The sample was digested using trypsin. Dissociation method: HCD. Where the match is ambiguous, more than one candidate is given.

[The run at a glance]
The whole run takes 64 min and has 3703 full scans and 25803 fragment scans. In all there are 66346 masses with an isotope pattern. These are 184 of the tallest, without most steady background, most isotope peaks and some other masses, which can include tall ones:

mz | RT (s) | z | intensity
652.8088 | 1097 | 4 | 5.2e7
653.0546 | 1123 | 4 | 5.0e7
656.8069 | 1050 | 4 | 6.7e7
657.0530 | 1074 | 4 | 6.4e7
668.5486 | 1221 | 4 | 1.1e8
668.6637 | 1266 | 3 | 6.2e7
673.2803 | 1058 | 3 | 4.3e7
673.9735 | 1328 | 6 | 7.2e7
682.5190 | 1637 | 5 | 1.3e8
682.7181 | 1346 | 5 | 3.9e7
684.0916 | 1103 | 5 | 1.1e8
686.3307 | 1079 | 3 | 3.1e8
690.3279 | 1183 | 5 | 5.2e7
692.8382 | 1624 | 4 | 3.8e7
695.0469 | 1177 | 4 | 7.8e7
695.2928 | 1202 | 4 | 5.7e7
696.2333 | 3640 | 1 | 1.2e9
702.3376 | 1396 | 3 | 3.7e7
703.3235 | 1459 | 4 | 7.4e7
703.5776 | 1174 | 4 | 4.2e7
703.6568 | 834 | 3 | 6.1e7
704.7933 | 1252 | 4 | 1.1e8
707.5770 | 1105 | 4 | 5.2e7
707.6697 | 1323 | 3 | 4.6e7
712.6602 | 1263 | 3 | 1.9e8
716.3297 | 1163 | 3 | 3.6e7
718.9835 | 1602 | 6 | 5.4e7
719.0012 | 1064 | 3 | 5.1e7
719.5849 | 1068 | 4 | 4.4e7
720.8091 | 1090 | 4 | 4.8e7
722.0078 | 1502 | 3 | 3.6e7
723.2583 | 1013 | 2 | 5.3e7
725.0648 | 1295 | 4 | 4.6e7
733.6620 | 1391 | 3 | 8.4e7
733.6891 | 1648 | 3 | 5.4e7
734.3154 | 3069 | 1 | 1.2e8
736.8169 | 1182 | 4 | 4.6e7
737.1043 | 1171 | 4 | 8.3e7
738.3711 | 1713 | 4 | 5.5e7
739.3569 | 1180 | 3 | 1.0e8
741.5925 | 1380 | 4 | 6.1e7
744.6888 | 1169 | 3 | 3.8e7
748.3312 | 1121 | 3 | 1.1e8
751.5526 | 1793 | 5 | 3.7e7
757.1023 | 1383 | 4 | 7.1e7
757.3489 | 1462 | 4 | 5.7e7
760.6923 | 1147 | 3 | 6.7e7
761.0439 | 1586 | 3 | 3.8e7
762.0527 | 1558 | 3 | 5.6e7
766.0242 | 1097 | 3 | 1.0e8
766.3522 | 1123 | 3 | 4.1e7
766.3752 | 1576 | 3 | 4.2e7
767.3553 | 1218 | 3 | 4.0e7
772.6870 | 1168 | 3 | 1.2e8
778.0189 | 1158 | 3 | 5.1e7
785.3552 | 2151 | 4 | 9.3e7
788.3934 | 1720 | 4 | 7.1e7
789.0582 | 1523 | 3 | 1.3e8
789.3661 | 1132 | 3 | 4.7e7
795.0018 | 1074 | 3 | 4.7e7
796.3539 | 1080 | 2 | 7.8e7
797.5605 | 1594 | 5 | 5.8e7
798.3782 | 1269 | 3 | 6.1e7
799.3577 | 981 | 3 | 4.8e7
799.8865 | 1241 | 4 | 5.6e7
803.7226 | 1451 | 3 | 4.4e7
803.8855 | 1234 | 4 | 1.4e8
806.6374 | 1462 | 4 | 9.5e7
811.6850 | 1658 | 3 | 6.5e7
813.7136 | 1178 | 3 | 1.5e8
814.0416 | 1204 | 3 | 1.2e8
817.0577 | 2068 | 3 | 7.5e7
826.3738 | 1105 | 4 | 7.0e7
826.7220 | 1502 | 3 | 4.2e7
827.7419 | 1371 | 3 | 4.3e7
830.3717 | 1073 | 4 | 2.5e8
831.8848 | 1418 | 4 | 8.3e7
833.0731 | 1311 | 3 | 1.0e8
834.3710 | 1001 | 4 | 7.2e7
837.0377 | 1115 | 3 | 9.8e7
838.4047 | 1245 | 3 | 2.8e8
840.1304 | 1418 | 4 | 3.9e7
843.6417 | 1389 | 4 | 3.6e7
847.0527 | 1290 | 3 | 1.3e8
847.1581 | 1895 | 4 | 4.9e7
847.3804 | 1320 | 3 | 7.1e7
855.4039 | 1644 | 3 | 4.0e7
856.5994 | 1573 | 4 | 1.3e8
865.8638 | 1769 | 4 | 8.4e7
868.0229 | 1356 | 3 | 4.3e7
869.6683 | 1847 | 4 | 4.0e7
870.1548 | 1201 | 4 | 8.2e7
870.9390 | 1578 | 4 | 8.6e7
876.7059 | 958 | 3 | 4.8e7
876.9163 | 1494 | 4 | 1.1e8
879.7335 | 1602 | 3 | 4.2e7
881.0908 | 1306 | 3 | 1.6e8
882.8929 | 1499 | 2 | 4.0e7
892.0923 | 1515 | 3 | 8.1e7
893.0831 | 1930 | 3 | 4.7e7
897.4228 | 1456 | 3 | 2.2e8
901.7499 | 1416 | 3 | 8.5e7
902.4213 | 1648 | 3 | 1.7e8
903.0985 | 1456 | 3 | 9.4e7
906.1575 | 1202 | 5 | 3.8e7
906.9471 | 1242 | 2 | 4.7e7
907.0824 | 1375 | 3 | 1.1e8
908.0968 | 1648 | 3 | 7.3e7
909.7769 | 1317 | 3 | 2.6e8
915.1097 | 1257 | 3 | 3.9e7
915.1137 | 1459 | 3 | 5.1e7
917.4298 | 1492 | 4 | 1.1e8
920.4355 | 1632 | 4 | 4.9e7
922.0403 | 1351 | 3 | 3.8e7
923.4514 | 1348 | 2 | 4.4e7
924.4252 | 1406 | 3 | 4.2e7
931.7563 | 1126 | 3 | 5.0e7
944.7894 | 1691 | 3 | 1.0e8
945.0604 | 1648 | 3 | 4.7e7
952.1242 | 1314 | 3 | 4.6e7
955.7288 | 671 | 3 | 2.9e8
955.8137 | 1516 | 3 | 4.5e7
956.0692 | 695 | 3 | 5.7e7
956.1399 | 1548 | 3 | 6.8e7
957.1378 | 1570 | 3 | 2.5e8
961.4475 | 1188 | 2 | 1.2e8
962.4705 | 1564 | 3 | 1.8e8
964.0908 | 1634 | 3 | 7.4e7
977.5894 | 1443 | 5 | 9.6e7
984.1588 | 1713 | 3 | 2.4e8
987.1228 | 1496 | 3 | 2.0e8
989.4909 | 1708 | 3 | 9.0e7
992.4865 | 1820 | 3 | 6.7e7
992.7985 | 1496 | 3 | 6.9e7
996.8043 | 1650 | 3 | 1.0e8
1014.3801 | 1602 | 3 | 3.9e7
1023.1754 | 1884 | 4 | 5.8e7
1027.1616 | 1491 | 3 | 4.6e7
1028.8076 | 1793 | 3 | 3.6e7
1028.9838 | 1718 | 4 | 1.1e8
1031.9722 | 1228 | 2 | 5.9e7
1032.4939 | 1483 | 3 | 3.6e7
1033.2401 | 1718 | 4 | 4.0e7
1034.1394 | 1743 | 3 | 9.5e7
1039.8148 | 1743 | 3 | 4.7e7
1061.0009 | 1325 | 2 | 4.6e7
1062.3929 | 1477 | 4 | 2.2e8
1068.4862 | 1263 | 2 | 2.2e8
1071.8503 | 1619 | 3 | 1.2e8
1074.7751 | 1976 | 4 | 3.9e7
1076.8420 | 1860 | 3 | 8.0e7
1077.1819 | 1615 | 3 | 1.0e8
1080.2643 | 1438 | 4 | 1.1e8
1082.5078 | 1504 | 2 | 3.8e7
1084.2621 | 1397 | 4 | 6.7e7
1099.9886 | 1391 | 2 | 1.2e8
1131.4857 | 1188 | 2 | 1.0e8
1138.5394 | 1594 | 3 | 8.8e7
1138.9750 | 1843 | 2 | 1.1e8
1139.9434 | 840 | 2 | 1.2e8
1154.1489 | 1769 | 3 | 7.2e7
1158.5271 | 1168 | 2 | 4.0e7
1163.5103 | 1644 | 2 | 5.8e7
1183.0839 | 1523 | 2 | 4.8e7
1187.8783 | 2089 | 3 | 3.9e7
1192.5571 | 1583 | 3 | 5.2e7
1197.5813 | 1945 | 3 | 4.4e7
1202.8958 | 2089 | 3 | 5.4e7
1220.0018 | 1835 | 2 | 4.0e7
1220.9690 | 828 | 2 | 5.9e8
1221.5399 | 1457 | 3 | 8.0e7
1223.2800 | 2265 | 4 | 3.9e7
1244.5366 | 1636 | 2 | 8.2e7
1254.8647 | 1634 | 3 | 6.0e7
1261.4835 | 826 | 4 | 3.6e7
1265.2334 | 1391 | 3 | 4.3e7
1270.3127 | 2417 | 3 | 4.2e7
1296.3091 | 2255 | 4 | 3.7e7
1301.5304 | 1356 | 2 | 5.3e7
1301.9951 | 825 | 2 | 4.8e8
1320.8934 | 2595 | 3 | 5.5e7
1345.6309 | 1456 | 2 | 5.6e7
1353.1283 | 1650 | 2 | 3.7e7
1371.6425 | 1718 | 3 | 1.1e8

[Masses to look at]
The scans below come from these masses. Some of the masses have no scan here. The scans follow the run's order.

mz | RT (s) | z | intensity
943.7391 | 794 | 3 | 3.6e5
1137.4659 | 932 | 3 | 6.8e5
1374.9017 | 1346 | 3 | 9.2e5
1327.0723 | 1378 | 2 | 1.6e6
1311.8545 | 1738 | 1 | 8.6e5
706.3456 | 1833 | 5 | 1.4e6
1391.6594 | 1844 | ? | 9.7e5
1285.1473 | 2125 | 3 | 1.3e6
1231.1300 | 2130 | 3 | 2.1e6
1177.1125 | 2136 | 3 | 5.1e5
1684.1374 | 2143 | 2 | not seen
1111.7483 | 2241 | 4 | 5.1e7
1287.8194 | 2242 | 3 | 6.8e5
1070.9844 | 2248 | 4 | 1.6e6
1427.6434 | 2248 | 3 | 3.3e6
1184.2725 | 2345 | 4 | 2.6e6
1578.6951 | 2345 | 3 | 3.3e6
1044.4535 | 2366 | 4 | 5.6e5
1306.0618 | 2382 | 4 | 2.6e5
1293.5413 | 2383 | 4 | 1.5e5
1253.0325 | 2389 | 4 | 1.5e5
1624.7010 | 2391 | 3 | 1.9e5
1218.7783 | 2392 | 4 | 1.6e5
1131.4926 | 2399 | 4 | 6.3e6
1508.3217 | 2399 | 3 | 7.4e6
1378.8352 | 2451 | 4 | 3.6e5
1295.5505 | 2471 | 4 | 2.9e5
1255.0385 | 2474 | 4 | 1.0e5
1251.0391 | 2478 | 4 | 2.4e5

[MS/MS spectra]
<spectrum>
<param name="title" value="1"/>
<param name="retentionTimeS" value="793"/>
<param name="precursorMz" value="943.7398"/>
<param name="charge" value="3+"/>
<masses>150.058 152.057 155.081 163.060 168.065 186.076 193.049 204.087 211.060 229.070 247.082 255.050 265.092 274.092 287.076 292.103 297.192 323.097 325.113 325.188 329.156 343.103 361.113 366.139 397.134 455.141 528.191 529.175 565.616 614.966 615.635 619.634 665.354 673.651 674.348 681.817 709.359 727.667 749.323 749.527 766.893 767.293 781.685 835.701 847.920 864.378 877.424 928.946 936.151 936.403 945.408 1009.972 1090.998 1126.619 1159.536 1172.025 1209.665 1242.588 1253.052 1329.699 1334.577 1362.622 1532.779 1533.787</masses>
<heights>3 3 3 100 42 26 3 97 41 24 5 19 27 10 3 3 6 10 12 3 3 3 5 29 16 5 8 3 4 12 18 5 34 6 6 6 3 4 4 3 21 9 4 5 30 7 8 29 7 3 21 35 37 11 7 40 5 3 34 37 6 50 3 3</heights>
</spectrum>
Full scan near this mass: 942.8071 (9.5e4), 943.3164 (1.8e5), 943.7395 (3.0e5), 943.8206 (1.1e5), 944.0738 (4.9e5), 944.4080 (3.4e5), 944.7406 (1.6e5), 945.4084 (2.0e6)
Ranking:
1) GPGIKPNQTSK carrying about 1703 Da of N-glycan of unsettled composition | probable
Identified fragments: 204.087 oxonium HexNAc, 168.065 oxonium HexNAc-2H2O, 1329.699 Y1, 1009.972 Y5²⁺, 665.354 Y1²⁺, 847.920 Y3²⁺, 366.139 oxonium HexHexNAc, 928.946 Y4²⁺, 186.076 oxonium HexNAc-H2O, 766.893 Y2²⁺, 1126.619 Y0, 528.191 oxonium Hex2HexNAc, 674.348 y6, 297.192 a4, 673.651 Y5³⁺, 619.634 Y4³⁺, 565.616 Y3³⁺, 325.188 b4, 1533.787 Y2 iso1, 155.081 b2, 1532.779 Y2

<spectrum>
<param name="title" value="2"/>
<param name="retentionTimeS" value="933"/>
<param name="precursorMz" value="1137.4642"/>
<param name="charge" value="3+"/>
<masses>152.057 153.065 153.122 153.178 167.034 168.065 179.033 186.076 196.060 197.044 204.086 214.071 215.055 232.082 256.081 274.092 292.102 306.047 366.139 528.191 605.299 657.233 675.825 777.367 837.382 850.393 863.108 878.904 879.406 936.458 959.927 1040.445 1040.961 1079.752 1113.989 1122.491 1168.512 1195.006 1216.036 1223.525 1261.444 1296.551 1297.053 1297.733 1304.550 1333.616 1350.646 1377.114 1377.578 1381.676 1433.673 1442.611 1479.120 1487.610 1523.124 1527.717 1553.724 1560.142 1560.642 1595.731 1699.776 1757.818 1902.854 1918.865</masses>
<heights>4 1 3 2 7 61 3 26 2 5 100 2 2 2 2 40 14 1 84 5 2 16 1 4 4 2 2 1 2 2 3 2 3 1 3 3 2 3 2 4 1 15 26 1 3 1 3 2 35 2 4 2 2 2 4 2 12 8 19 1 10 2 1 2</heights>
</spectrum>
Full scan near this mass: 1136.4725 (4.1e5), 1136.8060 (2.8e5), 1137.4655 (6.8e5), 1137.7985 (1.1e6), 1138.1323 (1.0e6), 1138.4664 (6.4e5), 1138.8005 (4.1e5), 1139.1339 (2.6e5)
Ranking:
1) GDKN[Glycan:HexNAc4Hex5Fuc1NeuAc1]VTMGQSSAR | probable
Identified fragments: 204.086 oxonium HexNAc, 366.139 oxonium HexHexNAc, 168.065 oxonium HexNAc-2H2O, 274.092 oxonium NeuAc-H2O, 186.076 oxonium HexNAc-H2O, 657.233 oxonium HexHexNAcNeuAc, 292.102 oxonium NeuAc, 1553.724 Y1, 1699.776 Y1+Fuc, 528.191 oxonium Hex2HexNAc, 777.367 Y1²⁺, 837.382 y8, 959.927 Y3²⁺, 1040.961 Y4²⁺, 1350.646 Y0, 1918.865 Y3, 879.406 Y2²⁺ iso1, 850.393 Y1+Fuc²⁺, 936.458 y9, 605.299 y6, 1902.854 Y2+Fuc, 675.825 Y0²⁺, 878.904 Y2²⁺

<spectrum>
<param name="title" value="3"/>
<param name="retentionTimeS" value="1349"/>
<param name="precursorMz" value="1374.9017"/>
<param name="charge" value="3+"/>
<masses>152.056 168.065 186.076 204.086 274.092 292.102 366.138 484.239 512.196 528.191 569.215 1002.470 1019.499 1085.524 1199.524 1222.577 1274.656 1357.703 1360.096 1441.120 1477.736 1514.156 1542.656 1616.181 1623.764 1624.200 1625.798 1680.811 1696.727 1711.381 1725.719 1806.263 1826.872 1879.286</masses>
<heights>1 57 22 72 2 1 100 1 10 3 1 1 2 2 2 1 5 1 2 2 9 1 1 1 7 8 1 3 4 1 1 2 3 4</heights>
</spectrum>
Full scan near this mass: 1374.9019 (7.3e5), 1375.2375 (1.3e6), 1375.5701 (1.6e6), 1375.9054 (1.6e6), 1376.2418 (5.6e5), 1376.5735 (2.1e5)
Ranking: unidentified

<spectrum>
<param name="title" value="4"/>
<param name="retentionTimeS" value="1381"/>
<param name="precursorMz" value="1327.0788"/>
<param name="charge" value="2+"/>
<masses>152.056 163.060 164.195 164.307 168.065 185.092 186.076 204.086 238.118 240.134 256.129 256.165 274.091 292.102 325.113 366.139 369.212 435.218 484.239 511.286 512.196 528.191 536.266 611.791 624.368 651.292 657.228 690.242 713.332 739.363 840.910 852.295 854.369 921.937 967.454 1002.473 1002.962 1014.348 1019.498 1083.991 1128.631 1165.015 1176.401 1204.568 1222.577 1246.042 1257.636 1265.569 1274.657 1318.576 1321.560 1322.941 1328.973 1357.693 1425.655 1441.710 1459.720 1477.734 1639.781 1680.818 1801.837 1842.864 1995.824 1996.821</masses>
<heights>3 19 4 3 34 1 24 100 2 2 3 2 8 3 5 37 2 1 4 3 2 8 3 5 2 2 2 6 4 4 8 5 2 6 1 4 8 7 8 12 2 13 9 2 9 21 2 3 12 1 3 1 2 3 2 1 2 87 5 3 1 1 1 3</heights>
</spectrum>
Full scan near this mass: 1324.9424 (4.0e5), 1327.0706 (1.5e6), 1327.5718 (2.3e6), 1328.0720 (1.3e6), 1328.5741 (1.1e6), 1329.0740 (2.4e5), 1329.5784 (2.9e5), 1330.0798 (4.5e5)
Ranking:
1) AAIPSALDTNSSK plus an N-glycan near 1378 Da; its composition is open | probable
Identified fragments: 204.086 oxonium HexNAc, 1477.734 Y1, 366.139 oxonium HexHexNAc, 168.065 oxonium HexNAc-2H2O, 186.076 oxonium HexNAc-H2O, 1083.991 Y5²⁺, 1274.657 Y0, 840.910 Y2²⁺, 1019.498 y10, 528.191 oxonium Hex2HexNAc, 1002.962 Y4²⁺, 921.937 Y3²⁺, 1002.473 y10-NH3, 484.239 internal PSALD, 739.363 Y1²⁺, 536.266 y5, 1680.818 Y2, 256.129 internal PSA, 511.286 b6, 256.165 b3, 238.118 internal PSA-H2O, 651.292 y6, 369.212 internal AIPS, 624.368 b7, 1842.864 Y3, 185.092 internal PS, 435.218 y4

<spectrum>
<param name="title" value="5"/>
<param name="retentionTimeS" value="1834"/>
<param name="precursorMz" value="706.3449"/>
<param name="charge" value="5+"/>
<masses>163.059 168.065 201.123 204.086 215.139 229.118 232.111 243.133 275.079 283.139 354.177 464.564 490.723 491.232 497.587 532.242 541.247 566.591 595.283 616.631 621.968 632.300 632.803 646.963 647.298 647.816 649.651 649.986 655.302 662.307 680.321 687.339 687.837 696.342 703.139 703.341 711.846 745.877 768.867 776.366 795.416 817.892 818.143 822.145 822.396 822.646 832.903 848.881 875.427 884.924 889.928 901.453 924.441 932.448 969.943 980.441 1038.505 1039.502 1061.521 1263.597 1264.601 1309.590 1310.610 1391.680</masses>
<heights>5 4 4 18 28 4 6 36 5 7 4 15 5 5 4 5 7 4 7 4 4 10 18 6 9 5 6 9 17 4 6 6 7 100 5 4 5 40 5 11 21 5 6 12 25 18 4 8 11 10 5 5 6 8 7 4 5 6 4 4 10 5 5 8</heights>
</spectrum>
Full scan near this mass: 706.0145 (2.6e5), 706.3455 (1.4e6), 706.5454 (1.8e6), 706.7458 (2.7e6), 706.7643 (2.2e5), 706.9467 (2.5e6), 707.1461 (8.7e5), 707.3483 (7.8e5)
Ranking: unidentified

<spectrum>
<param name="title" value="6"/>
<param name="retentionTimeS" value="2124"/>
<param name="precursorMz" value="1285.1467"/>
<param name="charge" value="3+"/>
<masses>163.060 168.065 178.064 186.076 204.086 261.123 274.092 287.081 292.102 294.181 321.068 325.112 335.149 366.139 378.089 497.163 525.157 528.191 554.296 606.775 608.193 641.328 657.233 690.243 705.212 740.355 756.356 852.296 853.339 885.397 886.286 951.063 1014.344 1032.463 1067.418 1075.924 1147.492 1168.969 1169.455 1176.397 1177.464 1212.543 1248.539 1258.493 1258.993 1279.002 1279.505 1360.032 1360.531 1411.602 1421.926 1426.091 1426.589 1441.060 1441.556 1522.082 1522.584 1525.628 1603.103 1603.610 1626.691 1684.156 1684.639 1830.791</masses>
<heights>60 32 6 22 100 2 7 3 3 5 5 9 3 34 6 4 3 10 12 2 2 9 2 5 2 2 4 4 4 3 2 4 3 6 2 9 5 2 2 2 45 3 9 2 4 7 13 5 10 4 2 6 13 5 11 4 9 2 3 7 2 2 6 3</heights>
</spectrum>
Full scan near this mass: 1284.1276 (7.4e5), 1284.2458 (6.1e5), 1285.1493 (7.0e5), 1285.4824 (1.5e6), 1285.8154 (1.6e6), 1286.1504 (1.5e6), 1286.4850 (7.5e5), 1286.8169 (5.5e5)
Ranking:
1) C[Carbamidomethyl]C[Carbamidomethyl]GFTNYTDFEDSPYFK, glycosylated (about 1703 Da of glycan, composition uncertain) | probable
Identified fragments: 204.086 oxonium HexNAc, 1177.464 Y1²⁺, 366.139 oxonium HexHexNAc, 168.065 oxonium HexNAc-2H2O, 186.076 oxonium HexNAc-H2O, 1279.505 Y2²⁺ iso1, 554.296 y4, 1441.556 Y4²⁺ iso1, 528.191 oxonium Hex2HexNAc, 1360.531 Y3²⁺ iso1, 1248.539 y10, 1075.924 Y0²⁺, 641.328 y5, 1522.584 Y5²⁺ iso1, 1279.002 Y2²⁺, 378.089 b3, 1032.463 y8, 321.068 b2, 294.181 y2, 1147.492 y9, 1441.060 Y4²⁺, 1360.032 Y3²⁺, 756.356 y6, 1411.602 y11, 1522.082 Y5²⁺, 497.163 a4, 885.397 y7, 525.157 b4, 1830.791 y15, 261.123 internal PY, 886.286 b7-NH3, 1626.691 y13, 608.193 b5-H2O

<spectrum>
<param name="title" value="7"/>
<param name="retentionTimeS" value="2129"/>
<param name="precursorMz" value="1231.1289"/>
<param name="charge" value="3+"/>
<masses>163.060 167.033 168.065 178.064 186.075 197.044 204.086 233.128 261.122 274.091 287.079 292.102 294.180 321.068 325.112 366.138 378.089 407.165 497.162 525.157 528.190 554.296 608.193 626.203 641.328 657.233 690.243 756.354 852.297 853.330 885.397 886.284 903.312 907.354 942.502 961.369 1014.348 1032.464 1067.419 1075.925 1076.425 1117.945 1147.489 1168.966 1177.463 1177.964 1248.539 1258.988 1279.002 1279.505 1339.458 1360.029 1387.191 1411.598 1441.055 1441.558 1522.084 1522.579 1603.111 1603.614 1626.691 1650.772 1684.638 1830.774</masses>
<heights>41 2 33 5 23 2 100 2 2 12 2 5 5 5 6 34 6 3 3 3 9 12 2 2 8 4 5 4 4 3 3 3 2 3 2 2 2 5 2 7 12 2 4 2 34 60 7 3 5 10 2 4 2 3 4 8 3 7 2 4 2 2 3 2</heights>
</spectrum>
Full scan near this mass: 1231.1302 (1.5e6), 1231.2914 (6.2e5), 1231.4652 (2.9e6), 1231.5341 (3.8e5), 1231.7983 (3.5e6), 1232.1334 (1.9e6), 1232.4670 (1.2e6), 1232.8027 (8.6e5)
Ranking:
1) C[Carbamidomethyl]C[Carbamidomethyl]GFTNYTDFEDSPYFK carrying about 1541 Da of N-glycan of unsettled composition | probable
Identified fragments: 204.086 oxonium HexNAc, 1177.964 Y1²⁺ iso1, 1177.463 Y1²⁺, 366.138 oxonium HexHexNAc, 168.065 oxonium HexNAc-2H2O, 186.075 oxonium HexNAc-H2O, 1076.425 Y0²⁺ iso1, 554.296 y4, 1279.505 Y2²⁺ iso1, 528.190 oxonium Hex2HexNAc, 1441.558 Y4²⁺ iso1, 641.328 y5, 1075.925 Y0²⁺, 1522.579 Y5²⁺ iso1, 1248.539 y10, 378.089 b3, 321.068 b2, 294.180 y2, 1279.002 Y2²⁺, 1032.464 y8, 1360.029 Y3²⁺, 1147.489 y9, 756.354 y6, 1441.055 Y4²⁺, 885.397 y7, 1411.598 y11, 525.157 b4, 1522.084 Y5²⁺, 497.162 a4, 886.284 b7-NH3, 1830.774 y15, 261.122 internal PY, 1626.691 y13, 608.193 b5-H2O, 626.203 b5, 233.128 internal PY-CO, 903.312 b7

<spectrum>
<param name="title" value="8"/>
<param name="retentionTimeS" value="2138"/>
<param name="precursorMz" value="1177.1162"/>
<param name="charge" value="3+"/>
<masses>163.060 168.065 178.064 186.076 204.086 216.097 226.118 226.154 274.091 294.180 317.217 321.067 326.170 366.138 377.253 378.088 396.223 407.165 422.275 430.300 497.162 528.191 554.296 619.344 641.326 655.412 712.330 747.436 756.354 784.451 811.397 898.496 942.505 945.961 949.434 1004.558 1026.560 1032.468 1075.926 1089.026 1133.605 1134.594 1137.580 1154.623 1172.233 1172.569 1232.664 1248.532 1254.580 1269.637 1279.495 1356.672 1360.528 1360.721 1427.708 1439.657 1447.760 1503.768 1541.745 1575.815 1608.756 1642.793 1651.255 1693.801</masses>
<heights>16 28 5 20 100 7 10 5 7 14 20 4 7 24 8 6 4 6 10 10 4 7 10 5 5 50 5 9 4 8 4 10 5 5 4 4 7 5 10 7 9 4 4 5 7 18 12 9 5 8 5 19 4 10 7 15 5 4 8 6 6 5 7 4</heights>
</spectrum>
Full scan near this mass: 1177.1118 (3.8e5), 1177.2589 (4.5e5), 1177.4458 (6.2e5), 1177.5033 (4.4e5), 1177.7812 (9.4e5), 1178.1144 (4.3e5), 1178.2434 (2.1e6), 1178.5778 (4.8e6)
Ranking: no confident match

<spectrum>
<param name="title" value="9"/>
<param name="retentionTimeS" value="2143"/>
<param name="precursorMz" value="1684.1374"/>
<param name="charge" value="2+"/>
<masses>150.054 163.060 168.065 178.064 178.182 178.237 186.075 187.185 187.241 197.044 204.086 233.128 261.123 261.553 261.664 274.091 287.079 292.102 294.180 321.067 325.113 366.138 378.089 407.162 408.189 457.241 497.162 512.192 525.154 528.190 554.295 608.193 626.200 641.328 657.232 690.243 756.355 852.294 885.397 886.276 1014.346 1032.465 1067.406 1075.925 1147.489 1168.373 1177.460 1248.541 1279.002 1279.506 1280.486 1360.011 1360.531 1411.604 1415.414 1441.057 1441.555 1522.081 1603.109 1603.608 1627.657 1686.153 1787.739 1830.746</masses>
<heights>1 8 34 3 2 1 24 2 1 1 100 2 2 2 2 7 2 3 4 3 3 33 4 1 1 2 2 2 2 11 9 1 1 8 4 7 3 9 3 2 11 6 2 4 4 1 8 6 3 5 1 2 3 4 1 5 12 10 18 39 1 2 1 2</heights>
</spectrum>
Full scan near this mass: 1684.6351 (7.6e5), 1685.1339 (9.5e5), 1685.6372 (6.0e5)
Ranking:
1) C[Carbamidomethyl]C[Carbamidomethyl]GFTNYTDFEDSPYFK with an N-glycan of about 1216 Da, composition not settled | probable
Identified fragments: 204.086 oxonium HexNAc, 168.065 oxonium HexNAc-2H2O, 366.138 oxonium HexHexNAc, 186.075 oxonium HexNAc-H2O, 1441.555 Y4²⁺ iso1, 528.190 oxonium Hex2HexNAc, 1522.081 Y5²⁺, 554.295 y4, 641.328 y5, 1177.460 Y1²⁺, 1248.541 y10, 1032.465 y8, 1279.506 Y2²⁺ iso1, 1441.057 Y4²⁺, 378.089 b3, 294.180 y2, 1411.604 y11, 1075.925 Y0²⁺, 1147.489 y9, 756.355 y6, 885.397 y7, 1279.002 Y2²⁺, 321.067 b2, 261.123 internal PY, 497.162 a4, 233.128 internal PY-CO, 525.154 b4, 886.276 b7-NH3, 457.241 y3, 626.200 b5, 608.193 b5-H2O, 408.189 internal PYF

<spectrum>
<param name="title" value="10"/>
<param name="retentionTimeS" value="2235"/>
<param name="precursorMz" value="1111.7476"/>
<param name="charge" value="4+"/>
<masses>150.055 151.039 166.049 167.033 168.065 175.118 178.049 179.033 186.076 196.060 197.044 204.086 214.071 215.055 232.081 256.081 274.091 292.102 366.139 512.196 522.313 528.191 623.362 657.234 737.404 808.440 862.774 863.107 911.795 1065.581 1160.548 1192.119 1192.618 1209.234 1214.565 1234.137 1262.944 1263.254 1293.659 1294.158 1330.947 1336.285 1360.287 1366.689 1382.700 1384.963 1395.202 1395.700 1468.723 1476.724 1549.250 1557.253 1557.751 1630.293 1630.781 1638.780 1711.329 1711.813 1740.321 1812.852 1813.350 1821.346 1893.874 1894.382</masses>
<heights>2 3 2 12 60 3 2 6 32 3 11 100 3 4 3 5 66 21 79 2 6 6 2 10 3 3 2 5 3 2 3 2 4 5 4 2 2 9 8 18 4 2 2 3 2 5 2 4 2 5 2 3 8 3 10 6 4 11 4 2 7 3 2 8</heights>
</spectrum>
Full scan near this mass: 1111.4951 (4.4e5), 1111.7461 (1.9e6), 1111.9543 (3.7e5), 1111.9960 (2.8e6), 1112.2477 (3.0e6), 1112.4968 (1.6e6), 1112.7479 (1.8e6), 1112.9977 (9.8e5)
Ranking:
1) LGLSFNSISAVDN[Glycan:HexNAc4Hex5Fuc1NeuAc1]GSLANTPHLR isolated at M+1 | probable
Identified fragments: 204.086 oxonium HexNAc, 366.139 oxonium HexHexNAc, 274.091 oxonium NeuAc-H2O, 168.065 oxonium HexNAc-2H2O, 186.076 oxonium HexNAc-H2O, 292.102 oxonium NeuAc, 1294.158 Y1²⁺ iso1, 657.234 oxonium HexHexNAcNeuAc, 1293.659 Y1²⁺, 1557.751 Y4²⁺ iso1, 522.313 y4, 528.191 oxonium Hex2HexNAc, 863.107 Y1³⁺ iso1, 1192.618 Y0²⁺ iso1, 1395.700 Y2²⁺ iso1, 1366.689 Y1+Fuc²⁺, 1557.253 Y4²⁺, 175.118 y1, 808.440 y7, 737.404 y6, 862.774 Y1³⁺, 1065.581 y10, 623.362 y5, 1192.119 Y0²⁺, 1395.202 Y2²⁺, 512.196 oxonium HexHexNAcFuc

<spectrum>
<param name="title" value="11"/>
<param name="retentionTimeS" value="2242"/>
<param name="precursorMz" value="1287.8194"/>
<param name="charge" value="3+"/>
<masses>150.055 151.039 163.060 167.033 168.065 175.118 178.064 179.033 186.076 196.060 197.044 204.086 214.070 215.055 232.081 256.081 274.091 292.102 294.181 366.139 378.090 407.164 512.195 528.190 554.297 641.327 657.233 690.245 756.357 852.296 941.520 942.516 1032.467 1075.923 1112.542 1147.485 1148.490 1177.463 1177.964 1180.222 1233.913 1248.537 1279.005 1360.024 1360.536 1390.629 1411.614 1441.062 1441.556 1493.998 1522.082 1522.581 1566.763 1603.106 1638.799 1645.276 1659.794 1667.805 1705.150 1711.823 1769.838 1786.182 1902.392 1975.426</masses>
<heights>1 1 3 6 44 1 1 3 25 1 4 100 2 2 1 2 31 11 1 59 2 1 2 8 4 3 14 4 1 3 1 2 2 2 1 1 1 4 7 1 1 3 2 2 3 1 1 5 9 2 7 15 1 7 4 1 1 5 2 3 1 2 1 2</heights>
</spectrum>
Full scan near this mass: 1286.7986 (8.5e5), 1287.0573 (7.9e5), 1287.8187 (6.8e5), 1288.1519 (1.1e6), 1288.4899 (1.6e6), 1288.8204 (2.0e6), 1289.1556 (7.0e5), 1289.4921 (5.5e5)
Ranking:
1) C[Carbamidomethyl]C[Carbamidomethyl]GFTNYTDFEDSPYFK, glycosylated (about 1711 Da of glycan, composition uncertain) | probable
Identified fragments: 204.086 oxonium HexNAc, 366.139 oxonium HexHexNAc, 168.065 oxonium HexNAc-2H2O, 274.091 oxonium NeuAc-H2O, 186.076 oxonium HexNAc-H2O, 1522.581 Y5²⁺ iso1, 657.233 oxonium HexHexNAcNeuAc, 292.102 oxonium NeuAc, 1441.556 Y4²⁺ iso1, 528.190 oxonium Hex2HexNAc, 1177.964 Y1²⁺ iso1, 1522.082 Y5²⁺, 1441.062 Y4²⁺, 1177.463 Y1²⁺, 554.297 y4, 1360.536 Y3²⁺ iso1, 641.327 y5, 1248.537 y10, 1075.923 Y0²⁺, 1032.467 y8, 1279.005 Y2²⁺, 378.090 b3, 1360.024 Y3²⁺, 294.181 y2, 1411.614 y11, 1148.490 y9 iso1, 1147.485 y9, 756.357 y6

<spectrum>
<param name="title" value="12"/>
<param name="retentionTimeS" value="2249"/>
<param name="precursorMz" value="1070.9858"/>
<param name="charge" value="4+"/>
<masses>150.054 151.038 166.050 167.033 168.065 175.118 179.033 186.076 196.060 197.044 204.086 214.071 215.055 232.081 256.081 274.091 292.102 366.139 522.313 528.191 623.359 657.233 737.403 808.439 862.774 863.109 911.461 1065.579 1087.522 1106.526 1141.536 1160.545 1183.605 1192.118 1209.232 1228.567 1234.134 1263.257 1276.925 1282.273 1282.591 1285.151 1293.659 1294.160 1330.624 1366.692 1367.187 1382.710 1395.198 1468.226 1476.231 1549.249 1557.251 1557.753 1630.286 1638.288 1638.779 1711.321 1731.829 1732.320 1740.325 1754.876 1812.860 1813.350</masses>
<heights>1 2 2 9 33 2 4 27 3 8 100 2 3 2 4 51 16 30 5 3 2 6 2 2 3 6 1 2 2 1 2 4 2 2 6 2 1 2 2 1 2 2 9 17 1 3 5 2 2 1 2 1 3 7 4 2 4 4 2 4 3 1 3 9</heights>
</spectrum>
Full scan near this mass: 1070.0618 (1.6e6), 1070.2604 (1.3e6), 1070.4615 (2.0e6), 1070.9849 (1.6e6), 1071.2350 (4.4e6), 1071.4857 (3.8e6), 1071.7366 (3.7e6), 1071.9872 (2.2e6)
Ranking:
1) LGLSFNSISAVDN[Glycan:HexNAc4Hex4Fuc1NeuAc1]GSLANTPHLR | probable
Identified fragments: 204.086 oxonium HexNAc, 274.091 oxonium NeuAc-H2O, 168.065 oxonium HexNAc-2H2O, 366.139 oxonium HexHexNAc, 186.076 oxonium HexNAc-H2O, 1294.160 Y1²⁺ iso1, 292.102 oxonium NeuAc, 1293.659 Y1²⁺, 1557.753 Y4²⁺ iso1, 863.109 Y1³⁺ iso1, 657.233 oxonium HexHexNAcNeuAc, 522.313 y4, 1367.187 Y1+Fuc²⁺ iso1, 1638.779 Y5²⁺ iso1, 528.191 oxonium Hex2HexNAc, 1557.251 Y4²⁺, 1366.692 Y1+Fuc²⁺, 862.774 Y1³⁺, 1395.198 Y2²⁺, 175.118 y1, 1192.118 Y0²⁺, 808.439 y7, 1476.231 Y3²⁺, 737.403 y6, 1065.579 y10, 1638.288 Y5²⁺, 623.359 y5, 911.461 Y1+Fuc³⁺, 1468.226 Y2+Fuc²⁺

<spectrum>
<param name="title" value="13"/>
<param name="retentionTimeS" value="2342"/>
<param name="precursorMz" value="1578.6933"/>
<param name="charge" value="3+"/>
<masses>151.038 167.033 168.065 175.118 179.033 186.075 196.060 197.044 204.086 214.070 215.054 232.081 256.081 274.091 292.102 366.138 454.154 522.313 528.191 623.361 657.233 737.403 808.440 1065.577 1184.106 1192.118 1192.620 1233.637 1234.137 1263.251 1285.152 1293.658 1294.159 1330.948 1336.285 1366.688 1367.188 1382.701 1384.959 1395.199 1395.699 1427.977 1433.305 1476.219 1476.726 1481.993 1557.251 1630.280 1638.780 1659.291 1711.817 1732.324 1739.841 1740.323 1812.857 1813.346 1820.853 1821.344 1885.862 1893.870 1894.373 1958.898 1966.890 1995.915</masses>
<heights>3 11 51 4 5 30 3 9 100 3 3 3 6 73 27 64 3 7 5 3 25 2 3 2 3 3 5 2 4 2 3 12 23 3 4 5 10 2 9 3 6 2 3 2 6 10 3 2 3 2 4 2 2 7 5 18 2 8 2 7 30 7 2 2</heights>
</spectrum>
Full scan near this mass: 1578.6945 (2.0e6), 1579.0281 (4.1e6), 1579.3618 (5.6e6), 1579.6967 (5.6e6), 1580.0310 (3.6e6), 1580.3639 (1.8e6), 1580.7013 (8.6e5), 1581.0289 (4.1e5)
Ranking:
1) LGLSFNSISAVDN[Glycan:HexNAc4Hex5Fuc1NeuAc2]GSLANTPHLR | probable
Identified fragments: 204.086 oxonium HexNAc, 274.091 oxonium NeuAc-H2O, 366.138 oxonium HexHexNAc, 168.065 oxonium HexNAc-2H2O, 186.075 oxonium HexNAc-H2O, 292.102 oxonium NeuAc, 657.233 oxonium HexHexNAcNeuAc, 1294.159 Y1²⁺ iso1, 1293.658 Y1²⁺, 1367.188 Y1+Fuc²⁺ iso1, 522.313 y4, 1476.726 Y3²⁺ iso1, 1395.699 Y2²⁺ iso1, 1192.620 Y0²⁺ iso1, 1366.688 Y1+Fuc²⁺, 528.191 oxonium Hex2HexNAc, 175.118 y1, 808.440 y7, 1557.251 Y4²⁺, 623.361 y5, 1395.199 Y2²⁺, 1192.118 Y0²⁺, 737.403 y6, 1065.577 y10, 1476.219 Y3²⁺

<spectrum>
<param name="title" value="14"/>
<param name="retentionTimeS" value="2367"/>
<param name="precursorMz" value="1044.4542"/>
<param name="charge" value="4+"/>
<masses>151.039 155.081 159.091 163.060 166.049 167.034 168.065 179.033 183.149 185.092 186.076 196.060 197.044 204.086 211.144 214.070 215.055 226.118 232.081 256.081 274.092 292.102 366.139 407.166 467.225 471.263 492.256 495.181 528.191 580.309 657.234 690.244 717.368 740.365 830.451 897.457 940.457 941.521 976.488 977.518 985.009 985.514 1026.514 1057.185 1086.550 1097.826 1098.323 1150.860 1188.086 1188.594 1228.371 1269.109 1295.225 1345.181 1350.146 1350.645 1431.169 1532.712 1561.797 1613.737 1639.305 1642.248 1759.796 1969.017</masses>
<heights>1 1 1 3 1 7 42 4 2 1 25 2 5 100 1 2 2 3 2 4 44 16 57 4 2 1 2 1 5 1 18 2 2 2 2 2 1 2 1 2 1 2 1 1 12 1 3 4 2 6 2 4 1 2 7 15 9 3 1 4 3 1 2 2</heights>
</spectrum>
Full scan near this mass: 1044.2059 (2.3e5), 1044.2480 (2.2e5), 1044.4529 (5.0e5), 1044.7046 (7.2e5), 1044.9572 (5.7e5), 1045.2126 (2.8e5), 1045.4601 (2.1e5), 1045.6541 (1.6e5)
Ranking:
1) TIHDLHLFIENIDFN[Glycan:HexNAc4Hex5NeuAc2]K isolated at M+1 | probable
Identified fragments: 204.086 oxonium HexNAc, 366.139 oxonium HexHexNAc, 274.092 oxonium NeuAc-H2O, 168.065 oxonium HexNAc-2H2O, 186.076 oxonium HexNAc-H2O, 657.234 oxonium HexHexNAcNeuAc, 292.102 oxonium NeuAc, 1350.645 Y4²⁺ iso1, 1086.550 Y1²⁺, 1431.169 Y5²⁺, 1350.146 Y4²⁺, 1188.594 Y2²⁺ iso1, 528.191 oxonium Hex2HexNAc, 1269.109 Y3²⁺, 1188.086 Y2²⁺, 985.514 Y0²⁺ iso1, 977.518 b8, 467.225 b4, 830.451 b7, 717.368 b6, 1969.017 Y0, 1561.797 b13, 985.009 Y0²⁺, 580.309 b5

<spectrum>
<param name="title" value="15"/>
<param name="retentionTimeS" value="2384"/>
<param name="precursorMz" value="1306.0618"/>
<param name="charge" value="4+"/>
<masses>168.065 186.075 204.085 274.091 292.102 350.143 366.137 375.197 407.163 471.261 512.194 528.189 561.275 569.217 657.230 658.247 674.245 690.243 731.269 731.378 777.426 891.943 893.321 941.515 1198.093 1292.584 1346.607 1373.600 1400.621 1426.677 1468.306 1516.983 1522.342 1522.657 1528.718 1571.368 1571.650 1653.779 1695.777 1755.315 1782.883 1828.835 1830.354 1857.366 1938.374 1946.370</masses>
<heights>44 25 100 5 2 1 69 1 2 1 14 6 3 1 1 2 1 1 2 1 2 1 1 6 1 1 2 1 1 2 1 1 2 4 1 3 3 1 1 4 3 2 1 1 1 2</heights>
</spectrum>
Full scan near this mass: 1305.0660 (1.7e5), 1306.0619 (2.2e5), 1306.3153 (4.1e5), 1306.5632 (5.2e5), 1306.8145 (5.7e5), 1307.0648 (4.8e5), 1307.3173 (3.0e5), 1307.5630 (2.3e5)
Ranking: none found

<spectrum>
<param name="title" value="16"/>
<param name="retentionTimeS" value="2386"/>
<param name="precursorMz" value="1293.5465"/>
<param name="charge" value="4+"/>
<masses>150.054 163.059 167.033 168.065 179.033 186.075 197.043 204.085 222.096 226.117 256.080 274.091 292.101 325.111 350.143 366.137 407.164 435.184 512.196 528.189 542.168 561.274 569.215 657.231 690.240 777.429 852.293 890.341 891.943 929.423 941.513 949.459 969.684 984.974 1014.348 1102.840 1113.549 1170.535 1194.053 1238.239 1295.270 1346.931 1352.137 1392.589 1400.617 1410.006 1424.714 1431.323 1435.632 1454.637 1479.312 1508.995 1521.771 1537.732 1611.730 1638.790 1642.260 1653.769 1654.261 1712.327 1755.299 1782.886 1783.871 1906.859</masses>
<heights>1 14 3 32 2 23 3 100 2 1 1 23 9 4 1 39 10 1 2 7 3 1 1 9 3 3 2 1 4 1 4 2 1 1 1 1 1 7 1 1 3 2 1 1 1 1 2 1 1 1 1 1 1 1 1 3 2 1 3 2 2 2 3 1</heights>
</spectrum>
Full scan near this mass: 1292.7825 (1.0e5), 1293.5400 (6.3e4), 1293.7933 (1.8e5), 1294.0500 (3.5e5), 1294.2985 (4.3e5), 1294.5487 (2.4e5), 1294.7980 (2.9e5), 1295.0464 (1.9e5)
Ranking:
1) FTADMLQNC[Carbamidomethyl]SGLADPNFGFEEGKPC[Carbamidomethyl]FIIK carrying about 1865 Da of N-glycan of unsettled composition | probable
Identified fragments: 204.085 oxonium HexNAc, 366.137 oxonium HexHexNAc, 168.065 oxonium HexNAc-2H2O, 186.075 oxonium HexNAc-H2O, 1170.535 Y1³⁺, 528.189 oxonium Hex2HexNAc, 891.943 y15²⁺, 1654.261 Y0²⁺ iso1, 777.429 y6, 1755.299 Y1²⁺, 949.459 y16²⁺, 1782.886 y15, 1424.714 y12, 1238.239 Y2³⁺, 984.974 y17²⁺, 1102.840 Y0³⁺, 1653.769 Y0²⁺, 1392.589 b13-NH3, 435.184 b4, 1113.549 y20²⁺

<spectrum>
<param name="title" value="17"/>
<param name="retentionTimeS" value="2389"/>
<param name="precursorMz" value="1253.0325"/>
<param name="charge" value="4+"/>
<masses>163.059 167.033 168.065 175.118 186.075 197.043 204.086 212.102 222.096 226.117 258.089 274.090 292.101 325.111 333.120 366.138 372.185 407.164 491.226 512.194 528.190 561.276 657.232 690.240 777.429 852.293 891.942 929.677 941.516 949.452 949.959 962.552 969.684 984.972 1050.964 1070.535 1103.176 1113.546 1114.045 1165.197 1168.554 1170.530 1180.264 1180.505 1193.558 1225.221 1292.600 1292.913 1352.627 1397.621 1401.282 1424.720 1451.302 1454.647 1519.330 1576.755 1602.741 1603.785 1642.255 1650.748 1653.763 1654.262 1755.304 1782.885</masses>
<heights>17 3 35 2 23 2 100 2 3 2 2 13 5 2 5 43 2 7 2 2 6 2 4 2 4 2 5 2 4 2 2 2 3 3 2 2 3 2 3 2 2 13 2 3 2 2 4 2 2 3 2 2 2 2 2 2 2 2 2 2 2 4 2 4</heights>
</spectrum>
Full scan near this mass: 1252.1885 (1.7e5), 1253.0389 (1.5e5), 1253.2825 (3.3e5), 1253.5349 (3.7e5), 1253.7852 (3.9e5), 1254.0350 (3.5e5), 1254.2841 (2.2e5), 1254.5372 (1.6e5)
Ranking:
1) FTADMLQNC[Carbamidomethyl]SGLADPNFGFEEGKPC[Carbamidomethyl]FIIK, glycosylated (about 1703 Da of glycan, composition uncertain) | probable
Identified fragments: 204.086 oxonium HexNAc, 366.138 oxonium HexHexNAc, 168.065 oxonium HexNAc-2H2O, 186.075 oxonium HexNAc-H2O, 1170.530 Y1³⁺, 528.190 oxonium Hex2HexNAc, 891.942 y15²⁺, 777.429 y6, 1654.262 Y0²⁺ iso1, 1782.885 y15, 984.972 y17²⁺, 1114.045 y20²⁺ iso1, 1755.304 Y1²⁺, 949.959 y16²⁺ iso1, 258.089 internal PC[Carbamidomethyl], 1653.763 Y0²⁺, 962.552 y8, 949.452 y16²⁺, 1424.720 y12, 212.102 internal PN, 1193.558 y21²⁺, 1113.546 y20²⁺

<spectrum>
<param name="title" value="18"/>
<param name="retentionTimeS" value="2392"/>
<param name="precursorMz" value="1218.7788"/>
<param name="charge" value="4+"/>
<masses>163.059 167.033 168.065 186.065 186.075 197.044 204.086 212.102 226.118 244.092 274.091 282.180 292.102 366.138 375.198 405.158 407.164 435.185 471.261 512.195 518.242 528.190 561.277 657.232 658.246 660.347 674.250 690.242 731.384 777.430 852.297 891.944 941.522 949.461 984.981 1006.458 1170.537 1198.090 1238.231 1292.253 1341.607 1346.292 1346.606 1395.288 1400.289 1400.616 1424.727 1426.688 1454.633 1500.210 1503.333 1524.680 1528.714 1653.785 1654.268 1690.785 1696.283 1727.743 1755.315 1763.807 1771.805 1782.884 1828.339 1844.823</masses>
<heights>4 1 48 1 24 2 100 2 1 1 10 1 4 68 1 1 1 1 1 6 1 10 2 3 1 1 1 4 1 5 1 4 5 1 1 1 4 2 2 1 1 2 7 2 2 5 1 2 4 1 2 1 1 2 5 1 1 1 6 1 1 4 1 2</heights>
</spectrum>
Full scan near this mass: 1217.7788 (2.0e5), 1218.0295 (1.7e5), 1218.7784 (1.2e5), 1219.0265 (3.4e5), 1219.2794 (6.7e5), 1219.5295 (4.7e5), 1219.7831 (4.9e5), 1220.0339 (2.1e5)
Ranking:
1) FTADMLQNC[Carbamidomethyl]SGLADPNFGFEEGKPC[Carbamidomethyl]FIIK carrying about 1566 Da of N-glycan of unsettled composition | probable
Identified fragments: 204.086 oxonium HexNAc, 366.138 oxonium HexHexNAc, 168.065 oxonium HexNAc-2H2O, 186.075 oxonium HexNAc-H2O, 528.190 oxonium Hex2HexNAc, 1755.315 Y1²⁺, 512.195 oxonium HexHexNAcFuc, 1400.616 Y5³⁺ iso1, 777.430 y6, 1782.884 y15, 891.944 y15²⁺, 1170.537 Y1³⁺, 1400.289 Y5³⁺, 1238.231 Y2³⁺, 1653.785 Y0²⁺, 212.102 internal PN, 1828.339 Y1+Fuc²⁺, 435.185 b4, 518.242 internal PC[Carbamidomethyl]FI, 1424.727 y12, 949.461 y16²⁺, 405.158 internal PC[Carbamidomethyl]F, 1292.253 Y3³⁺, 984.981 y17²⁺

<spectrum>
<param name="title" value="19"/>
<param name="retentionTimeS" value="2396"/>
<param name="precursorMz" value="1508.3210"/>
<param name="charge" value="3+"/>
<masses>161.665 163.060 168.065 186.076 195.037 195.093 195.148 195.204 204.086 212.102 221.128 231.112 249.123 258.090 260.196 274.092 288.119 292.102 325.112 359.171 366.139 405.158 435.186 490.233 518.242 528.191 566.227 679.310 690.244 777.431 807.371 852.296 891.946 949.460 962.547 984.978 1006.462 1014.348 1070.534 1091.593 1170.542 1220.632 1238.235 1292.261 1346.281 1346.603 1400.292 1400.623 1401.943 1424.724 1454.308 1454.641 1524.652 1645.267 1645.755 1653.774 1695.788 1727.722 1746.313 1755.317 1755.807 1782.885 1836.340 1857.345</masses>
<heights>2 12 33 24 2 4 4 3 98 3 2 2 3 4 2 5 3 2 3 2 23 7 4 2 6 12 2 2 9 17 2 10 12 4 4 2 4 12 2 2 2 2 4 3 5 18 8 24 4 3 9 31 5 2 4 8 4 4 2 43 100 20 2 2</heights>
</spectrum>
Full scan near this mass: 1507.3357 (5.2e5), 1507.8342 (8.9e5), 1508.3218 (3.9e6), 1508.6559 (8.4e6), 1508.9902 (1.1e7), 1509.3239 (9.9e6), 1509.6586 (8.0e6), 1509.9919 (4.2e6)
Ranking:
1) FTADMLQNC[Carbamidomethyl]SGLADPNFGFEEGKPC[Carbamidomethyl]FIIK with an N-glycan of about 1216 Da, composition not settled | probable
Identified fragments: 1755.807 Y1²⁺ iso1, 204.086 oxonium HexNAc, 1755.317 Y1²⁺, 168.065 oxonium HexNAc-2H2O, 186.076 oxonium HexNAc-H2O, 1400.623 Y5³⁺ iso1, 366.139 oxonium HexHexNAc, 1782.885 y15, 777.431 y6, 528.191 oxonium Hex2HexNAc, 891.946 y15²⁺, 1400.292 Y5³⁺, 1653.774 Y0²⁺, 405.158 internal PC[Carbamidomethyl]F, 518.242 internal PC[Carbamidomethyl]FI, 1524.652 b14, 435.186 b4, 258.090 internal PC[Carbamidomethyl], 962.547 y8, 949.460 y16²⁺, 1238.235 Y2³⁺, 1424.724 y12, 212.102 internal PN, 288.119 internal TAD, 249.123 b2, 1091.593 y9, 260.196 y2, 679.310 b6, 984.978 y17²⁺, 807.371 b7, 231.112 b2-H2O, 1220.632 y10, 566.227 b5, 221.128 a2, 1170.542 Y1³⁺, 359.171 internal PNF

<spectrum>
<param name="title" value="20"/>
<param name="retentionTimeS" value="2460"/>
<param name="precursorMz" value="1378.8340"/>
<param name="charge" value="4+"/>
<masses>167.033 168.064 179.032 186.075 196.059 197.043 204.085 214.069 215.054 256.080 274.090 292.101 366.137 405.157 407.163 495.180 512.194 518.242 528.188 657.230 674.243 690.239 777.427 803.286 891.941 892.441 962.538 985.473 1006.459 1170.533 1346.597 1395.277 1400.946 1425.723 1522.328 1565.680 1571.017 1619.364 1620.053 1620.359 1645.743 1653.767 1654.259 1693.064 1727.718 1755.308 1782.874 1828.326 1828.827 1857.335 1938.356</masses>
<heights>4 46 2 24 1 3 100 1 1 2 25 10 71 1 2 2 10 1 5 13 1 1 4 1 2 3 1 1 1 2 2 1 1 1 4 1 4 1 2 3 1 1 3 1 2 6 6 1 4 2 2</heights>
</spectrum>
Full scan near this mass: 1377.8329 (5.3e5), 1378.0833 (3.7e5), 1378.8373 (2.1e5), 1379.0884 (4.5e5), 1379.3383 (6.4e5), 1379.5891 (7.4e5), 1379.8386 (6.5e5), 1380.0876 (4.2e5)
Ranking: not identified

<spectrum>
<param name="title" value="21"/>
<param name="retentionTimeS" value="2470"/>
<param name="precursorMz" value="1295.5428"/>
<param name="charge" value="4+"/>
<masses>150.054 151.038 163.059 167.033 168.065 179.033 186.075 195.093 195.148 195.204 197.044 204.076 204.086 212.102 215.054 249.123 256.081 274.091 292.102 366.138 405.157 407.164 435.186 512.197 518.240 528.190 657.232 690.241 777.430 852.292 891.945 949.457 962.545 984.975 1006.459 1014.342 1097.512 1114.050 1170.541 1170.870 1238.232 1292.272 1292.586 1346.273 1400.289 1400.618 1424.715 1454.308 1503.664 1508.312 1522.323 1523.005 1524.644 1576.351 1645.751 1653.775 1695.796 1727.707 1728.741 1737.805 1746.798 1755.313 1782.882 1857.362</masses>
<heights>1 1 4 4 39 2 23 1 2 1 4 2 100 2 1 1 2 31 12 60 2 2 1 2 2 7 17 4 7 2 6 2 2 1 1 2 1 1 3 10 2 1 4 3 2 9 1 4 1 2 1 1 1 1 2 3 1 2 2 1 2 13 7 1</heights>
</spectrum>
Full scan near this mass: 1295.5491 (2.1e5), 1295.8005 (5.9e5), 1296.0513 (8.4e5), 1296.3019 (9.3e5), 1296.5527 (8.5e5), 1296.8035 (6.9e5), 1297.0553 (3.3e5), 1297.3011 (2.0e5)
Ranking:
1) FTADMLQNC[Carbamidomethyl]SGLADPNFGFEEGKPC[Carbamidomethyl]FIIK, glycosylated (about 1873 Da of glycan, composition uncertain) | probable
Identified fragments: 204.086 oxonium HexNAc, 366.138 oxonium HexHexNAc, 168.065 oxonium HexNAc-2H2O, 274.091 oxonium NeuAc-H2O, 186.075 oxonium HexNAc-H2O, 657.232 oxonium HexHexNAcNeuAc, 1755.313 Y1²⁺, 292.102 oxonium NeuAc, 1170.870 Y1³⁺ iso1, 1400.618 Y5³⁺ iso1, 777.430 y6, 528.190 oxonium Hex2HexNAc, 1782.882 y15, 891.945 y15²⁺, 1346.273 Y4³⁺, 1170.541 Y1³⁺, 1653.775 Y0²⁺, 518.240 internal PC[Carbamidomethyl]FI, 1400.289 Y5³⁺, 405.157 internal PC[Carbamidomethyl]F, 949.457 y16²⁺, 962.545 y8, 1238.232 Y2³⁺, 212.102 internal PN, 435.186 b4, 1424.715 y12, 1524.644 b14, 984.975 y17²⁺, 249.123 b2

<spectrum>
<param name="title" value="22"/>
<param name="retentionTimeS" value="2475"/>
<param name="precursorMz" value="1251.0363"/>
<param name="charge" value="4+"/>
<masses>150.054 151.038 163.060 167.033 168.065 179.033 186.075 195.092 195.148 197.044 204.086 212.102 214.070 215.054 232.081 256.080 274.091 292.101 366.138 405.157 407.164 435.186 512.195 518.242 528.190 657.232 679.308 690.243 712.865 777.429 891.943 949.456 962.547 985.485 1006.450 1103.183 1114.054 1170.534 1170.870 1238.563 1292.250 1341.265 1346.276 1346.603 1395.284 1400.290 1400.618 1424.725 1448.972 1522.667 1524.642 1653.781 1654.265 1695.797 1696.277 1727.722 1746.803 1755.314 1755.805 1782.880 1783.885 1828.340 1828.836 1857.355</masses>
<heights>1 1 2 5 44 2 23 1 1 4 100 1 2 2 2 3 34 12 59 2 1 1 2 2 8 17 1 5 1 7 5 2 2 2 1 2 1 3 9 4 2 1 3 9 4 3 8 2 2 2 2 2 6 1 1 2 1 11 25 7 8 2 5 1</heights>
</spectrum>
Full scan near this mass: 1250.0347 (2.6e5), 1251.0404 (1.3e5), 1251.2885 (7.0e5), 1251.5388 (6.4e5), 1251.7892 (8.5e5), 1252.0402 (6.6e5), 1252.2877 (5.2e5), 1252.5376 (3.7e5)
Ranking:
1) FTADMLQN[Glycan:HexNAc3Hex4Fuc1NeuAc1]C[Carbamidomethyl]SGLADPNFGFEEGKPC[Carbamidomethyl]FIIK | probable
Identified fragments: 204.086 oxonium HexNAc, 366.138 oxonium HexHexNAc, 168.065 oxonium HexNAc-2H2O, 274.091 oxonium NeuAc-H2O, 1755.805 Y1²⁺ iso1, 186.075 oxonium HexNAc-H2O, 657.232 oxonium HexHexNAcNeuAc, 292.101 oxonium NeuAc, 1755.314 Y1²⁺, 1170.870 Y1³⁺ iso1, 1346.603 Y4³⁺ iso1, 1400.618 Y5³⁺ iso1, 1783.885 y15 iso1, 528.190 oxonium Hex2HexNAc, 777.429 y6, 1782.880 y15, 1828.836 Y1+Fuc²⁺ iso1, 891.943 y15²⁺, 1346.276 Y4³⁺, 1170.534 Y1³⁺, 1400.290 Y5³⁺, 949.456 y16²⁺, 1524.642 b14, 518.242 internal PC[Carbamidomethyl]FI, 405.157 internal PC[Carbamidomethyl]F, 1828.340 Y1+Fuc²⁺, 1292.250 Y3³⁺, 962.547 y8, 512.195 oxonium HexHexNAcFuc, 1424.725 y12, 679.308 b6, 435.186 b4, 212.102 internal PN, 712.865 y12²⁺

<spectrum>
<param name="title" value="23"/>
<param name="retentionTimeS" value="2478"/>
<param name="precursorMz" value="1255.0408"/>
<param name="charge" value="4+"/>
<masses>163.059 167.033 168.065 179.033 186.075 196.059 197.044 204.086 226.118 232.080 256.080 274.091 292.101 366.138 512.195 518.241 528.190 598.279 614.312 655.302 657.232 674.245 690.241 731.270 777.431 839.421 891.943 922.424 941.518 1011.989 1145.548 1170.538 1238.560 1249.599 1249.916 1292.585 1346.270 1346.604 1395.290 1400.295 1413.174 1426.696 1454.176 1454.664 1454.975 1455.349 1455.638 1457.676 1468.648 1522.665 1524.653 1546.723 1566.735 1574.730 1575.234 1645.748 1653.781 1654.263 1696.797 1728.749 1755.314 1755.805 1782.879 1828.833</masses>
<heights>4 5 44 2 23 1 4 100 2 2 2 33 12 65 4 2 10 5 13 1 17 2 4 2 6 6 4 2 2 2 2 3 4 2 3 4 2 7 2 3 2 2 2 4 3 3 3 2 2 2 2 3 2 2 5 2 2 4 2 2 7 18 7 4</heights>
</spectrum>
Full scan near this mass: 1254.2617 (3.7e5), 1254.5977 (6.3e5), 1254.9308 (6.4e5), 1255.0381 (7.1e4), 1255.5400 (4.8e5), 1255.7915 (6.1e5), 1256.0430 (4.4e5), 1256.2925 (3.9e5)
Ranking: no reliable match

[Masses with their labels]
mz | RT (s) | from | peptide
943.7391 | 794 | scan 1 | GPGIKPNQTSK, glycosylated (about 1703 Da of glycan, composition uncertain)
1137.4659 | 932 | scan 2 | GDKN[Glycan:HexNAc4Hex5Fuc1NeuAc1]VTMGQSSAR
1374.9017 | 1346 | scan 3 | unknown
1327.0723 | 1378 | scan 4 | AAIPSALDTNSSK carrying about 1378 Da of N-glycan of unsettled composition
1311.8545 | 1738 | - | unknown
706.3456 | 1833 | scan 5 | unknown
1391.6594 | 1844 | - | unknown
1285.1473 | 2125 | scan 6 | C[Carbamidomethyl]C[Carbamidomethyl]GFTNYTDFEDSPYFK with an N-glycan of about 1703 Da, composition not settled
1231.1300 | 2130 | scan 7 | C[Carbamidomethyl]C[Carbamidomethyl]GFTNYTDFEDSPYFK, glycosylated (about 1541 Da of glycan, composition uncertain)
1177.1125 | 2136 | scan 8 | unknown
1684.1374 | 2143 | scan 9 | C[Carbamidomethyl]C[Carbamidomethyl]GFTNYTDFEDSPYFK with an N-glycan of about 1216 Da, composition not settled
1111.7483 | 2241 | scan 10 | LGLSFNSISAVDN[Glycan:HexNAc4Hex5Fuc1NeuAc1]GSLANTPHLR isolated at M+1
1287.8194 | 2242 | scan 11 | C[Carbamidomethyl]C[Carbamidomethyl]GFTNYTDFEDSPYFK with an N-glycan of about 1711 Da, composition not settled
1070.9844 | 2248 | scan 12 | LGLSFNSISAVDN[Glycan:HexNAc4Hex4Fuc1NeuAc1]GSLANTPHLR
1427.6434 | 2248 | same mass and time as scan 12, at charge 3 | LGLSFNSISAVDN[Glycan:HexNAc4Hex4Fuc1NeuAc1]GSLANTPHLR
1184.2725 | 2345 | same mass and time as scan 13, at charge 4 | LGLSFNSISAVDN[Glycan:HexNAc4Hex5Fuc1NeuAc2]GSLANTPHLR
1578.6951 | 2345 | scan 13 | LGLSFNSISAVDN[Glycan:HexNAc4Hex5Fuc1NeuAc2]GSLANTPHLR
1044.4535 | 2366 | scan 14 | TIHDLHLFIENIDFN[Glycan:HexNAc4Hex5NeuAc2]K isolated at M+1
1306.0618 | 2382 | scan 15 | unknown
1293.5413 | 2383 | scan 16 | FTADMLQNC[Carbamidomethyl]SGLADPNFGFEEGKPC[Carbamidomethyl]FIIK carrying about 1865 Da of N-glycan of unsettled composition
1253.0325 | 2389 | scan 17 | FTADMLQNC[Carbamidomethyl]SGLADPNFGFEEGKPC[Carbamidomethyl]FIIK, glycosylated (about 1703 Da of glycan, composition uncertain)
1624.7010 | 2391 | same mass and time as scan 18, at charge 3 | FTADMLQNC[Carbamidomethyl]SGLADPNFGFEEGKPC[Carbamidomethyl]FIIK plus an N-glycan near 1566 Da; its composition is open
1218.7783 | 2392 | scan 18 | FTADMLQNC[Carbamidomethyl]SGLADPNFGFEEGKPC[Carbamidomethyl]FIIK with an N-glycan of about 1566 Da, composition not settled
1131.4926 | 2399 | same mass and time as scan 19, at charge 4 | FTADMLQNC[Carbamidomethyl]SGLADPNFGFEEGKPC[Carbamidomethyl]FIIK, glycosylated (about 1216 Da of glycan, composition uncertain)
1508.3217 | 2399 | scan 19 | FTADMLQNC[Carbamidomethyl]SGLADPNFGFEEGKPC[Carbamidomethyl]FIIK plus an N-glycan near 1216 Da; its composition is open
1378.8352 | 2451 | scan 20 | unknown
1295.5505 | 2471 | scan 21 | FTADMLQNC[Carbamidomethyl]SGLADPNFGFEEGKPC[Carbamidomethyl]FIIK with an N-glycan of about 1873 Da, composition not settled
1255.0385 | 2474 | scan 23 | unknown
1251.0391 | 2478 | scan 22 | FTADMLQN[Glycan:HexNAc3Hex4Fuc1NeuAc1]C[Carbamidomethyl]SGLADPNFGFEEGKPC[Carbamidomethyl]FIIK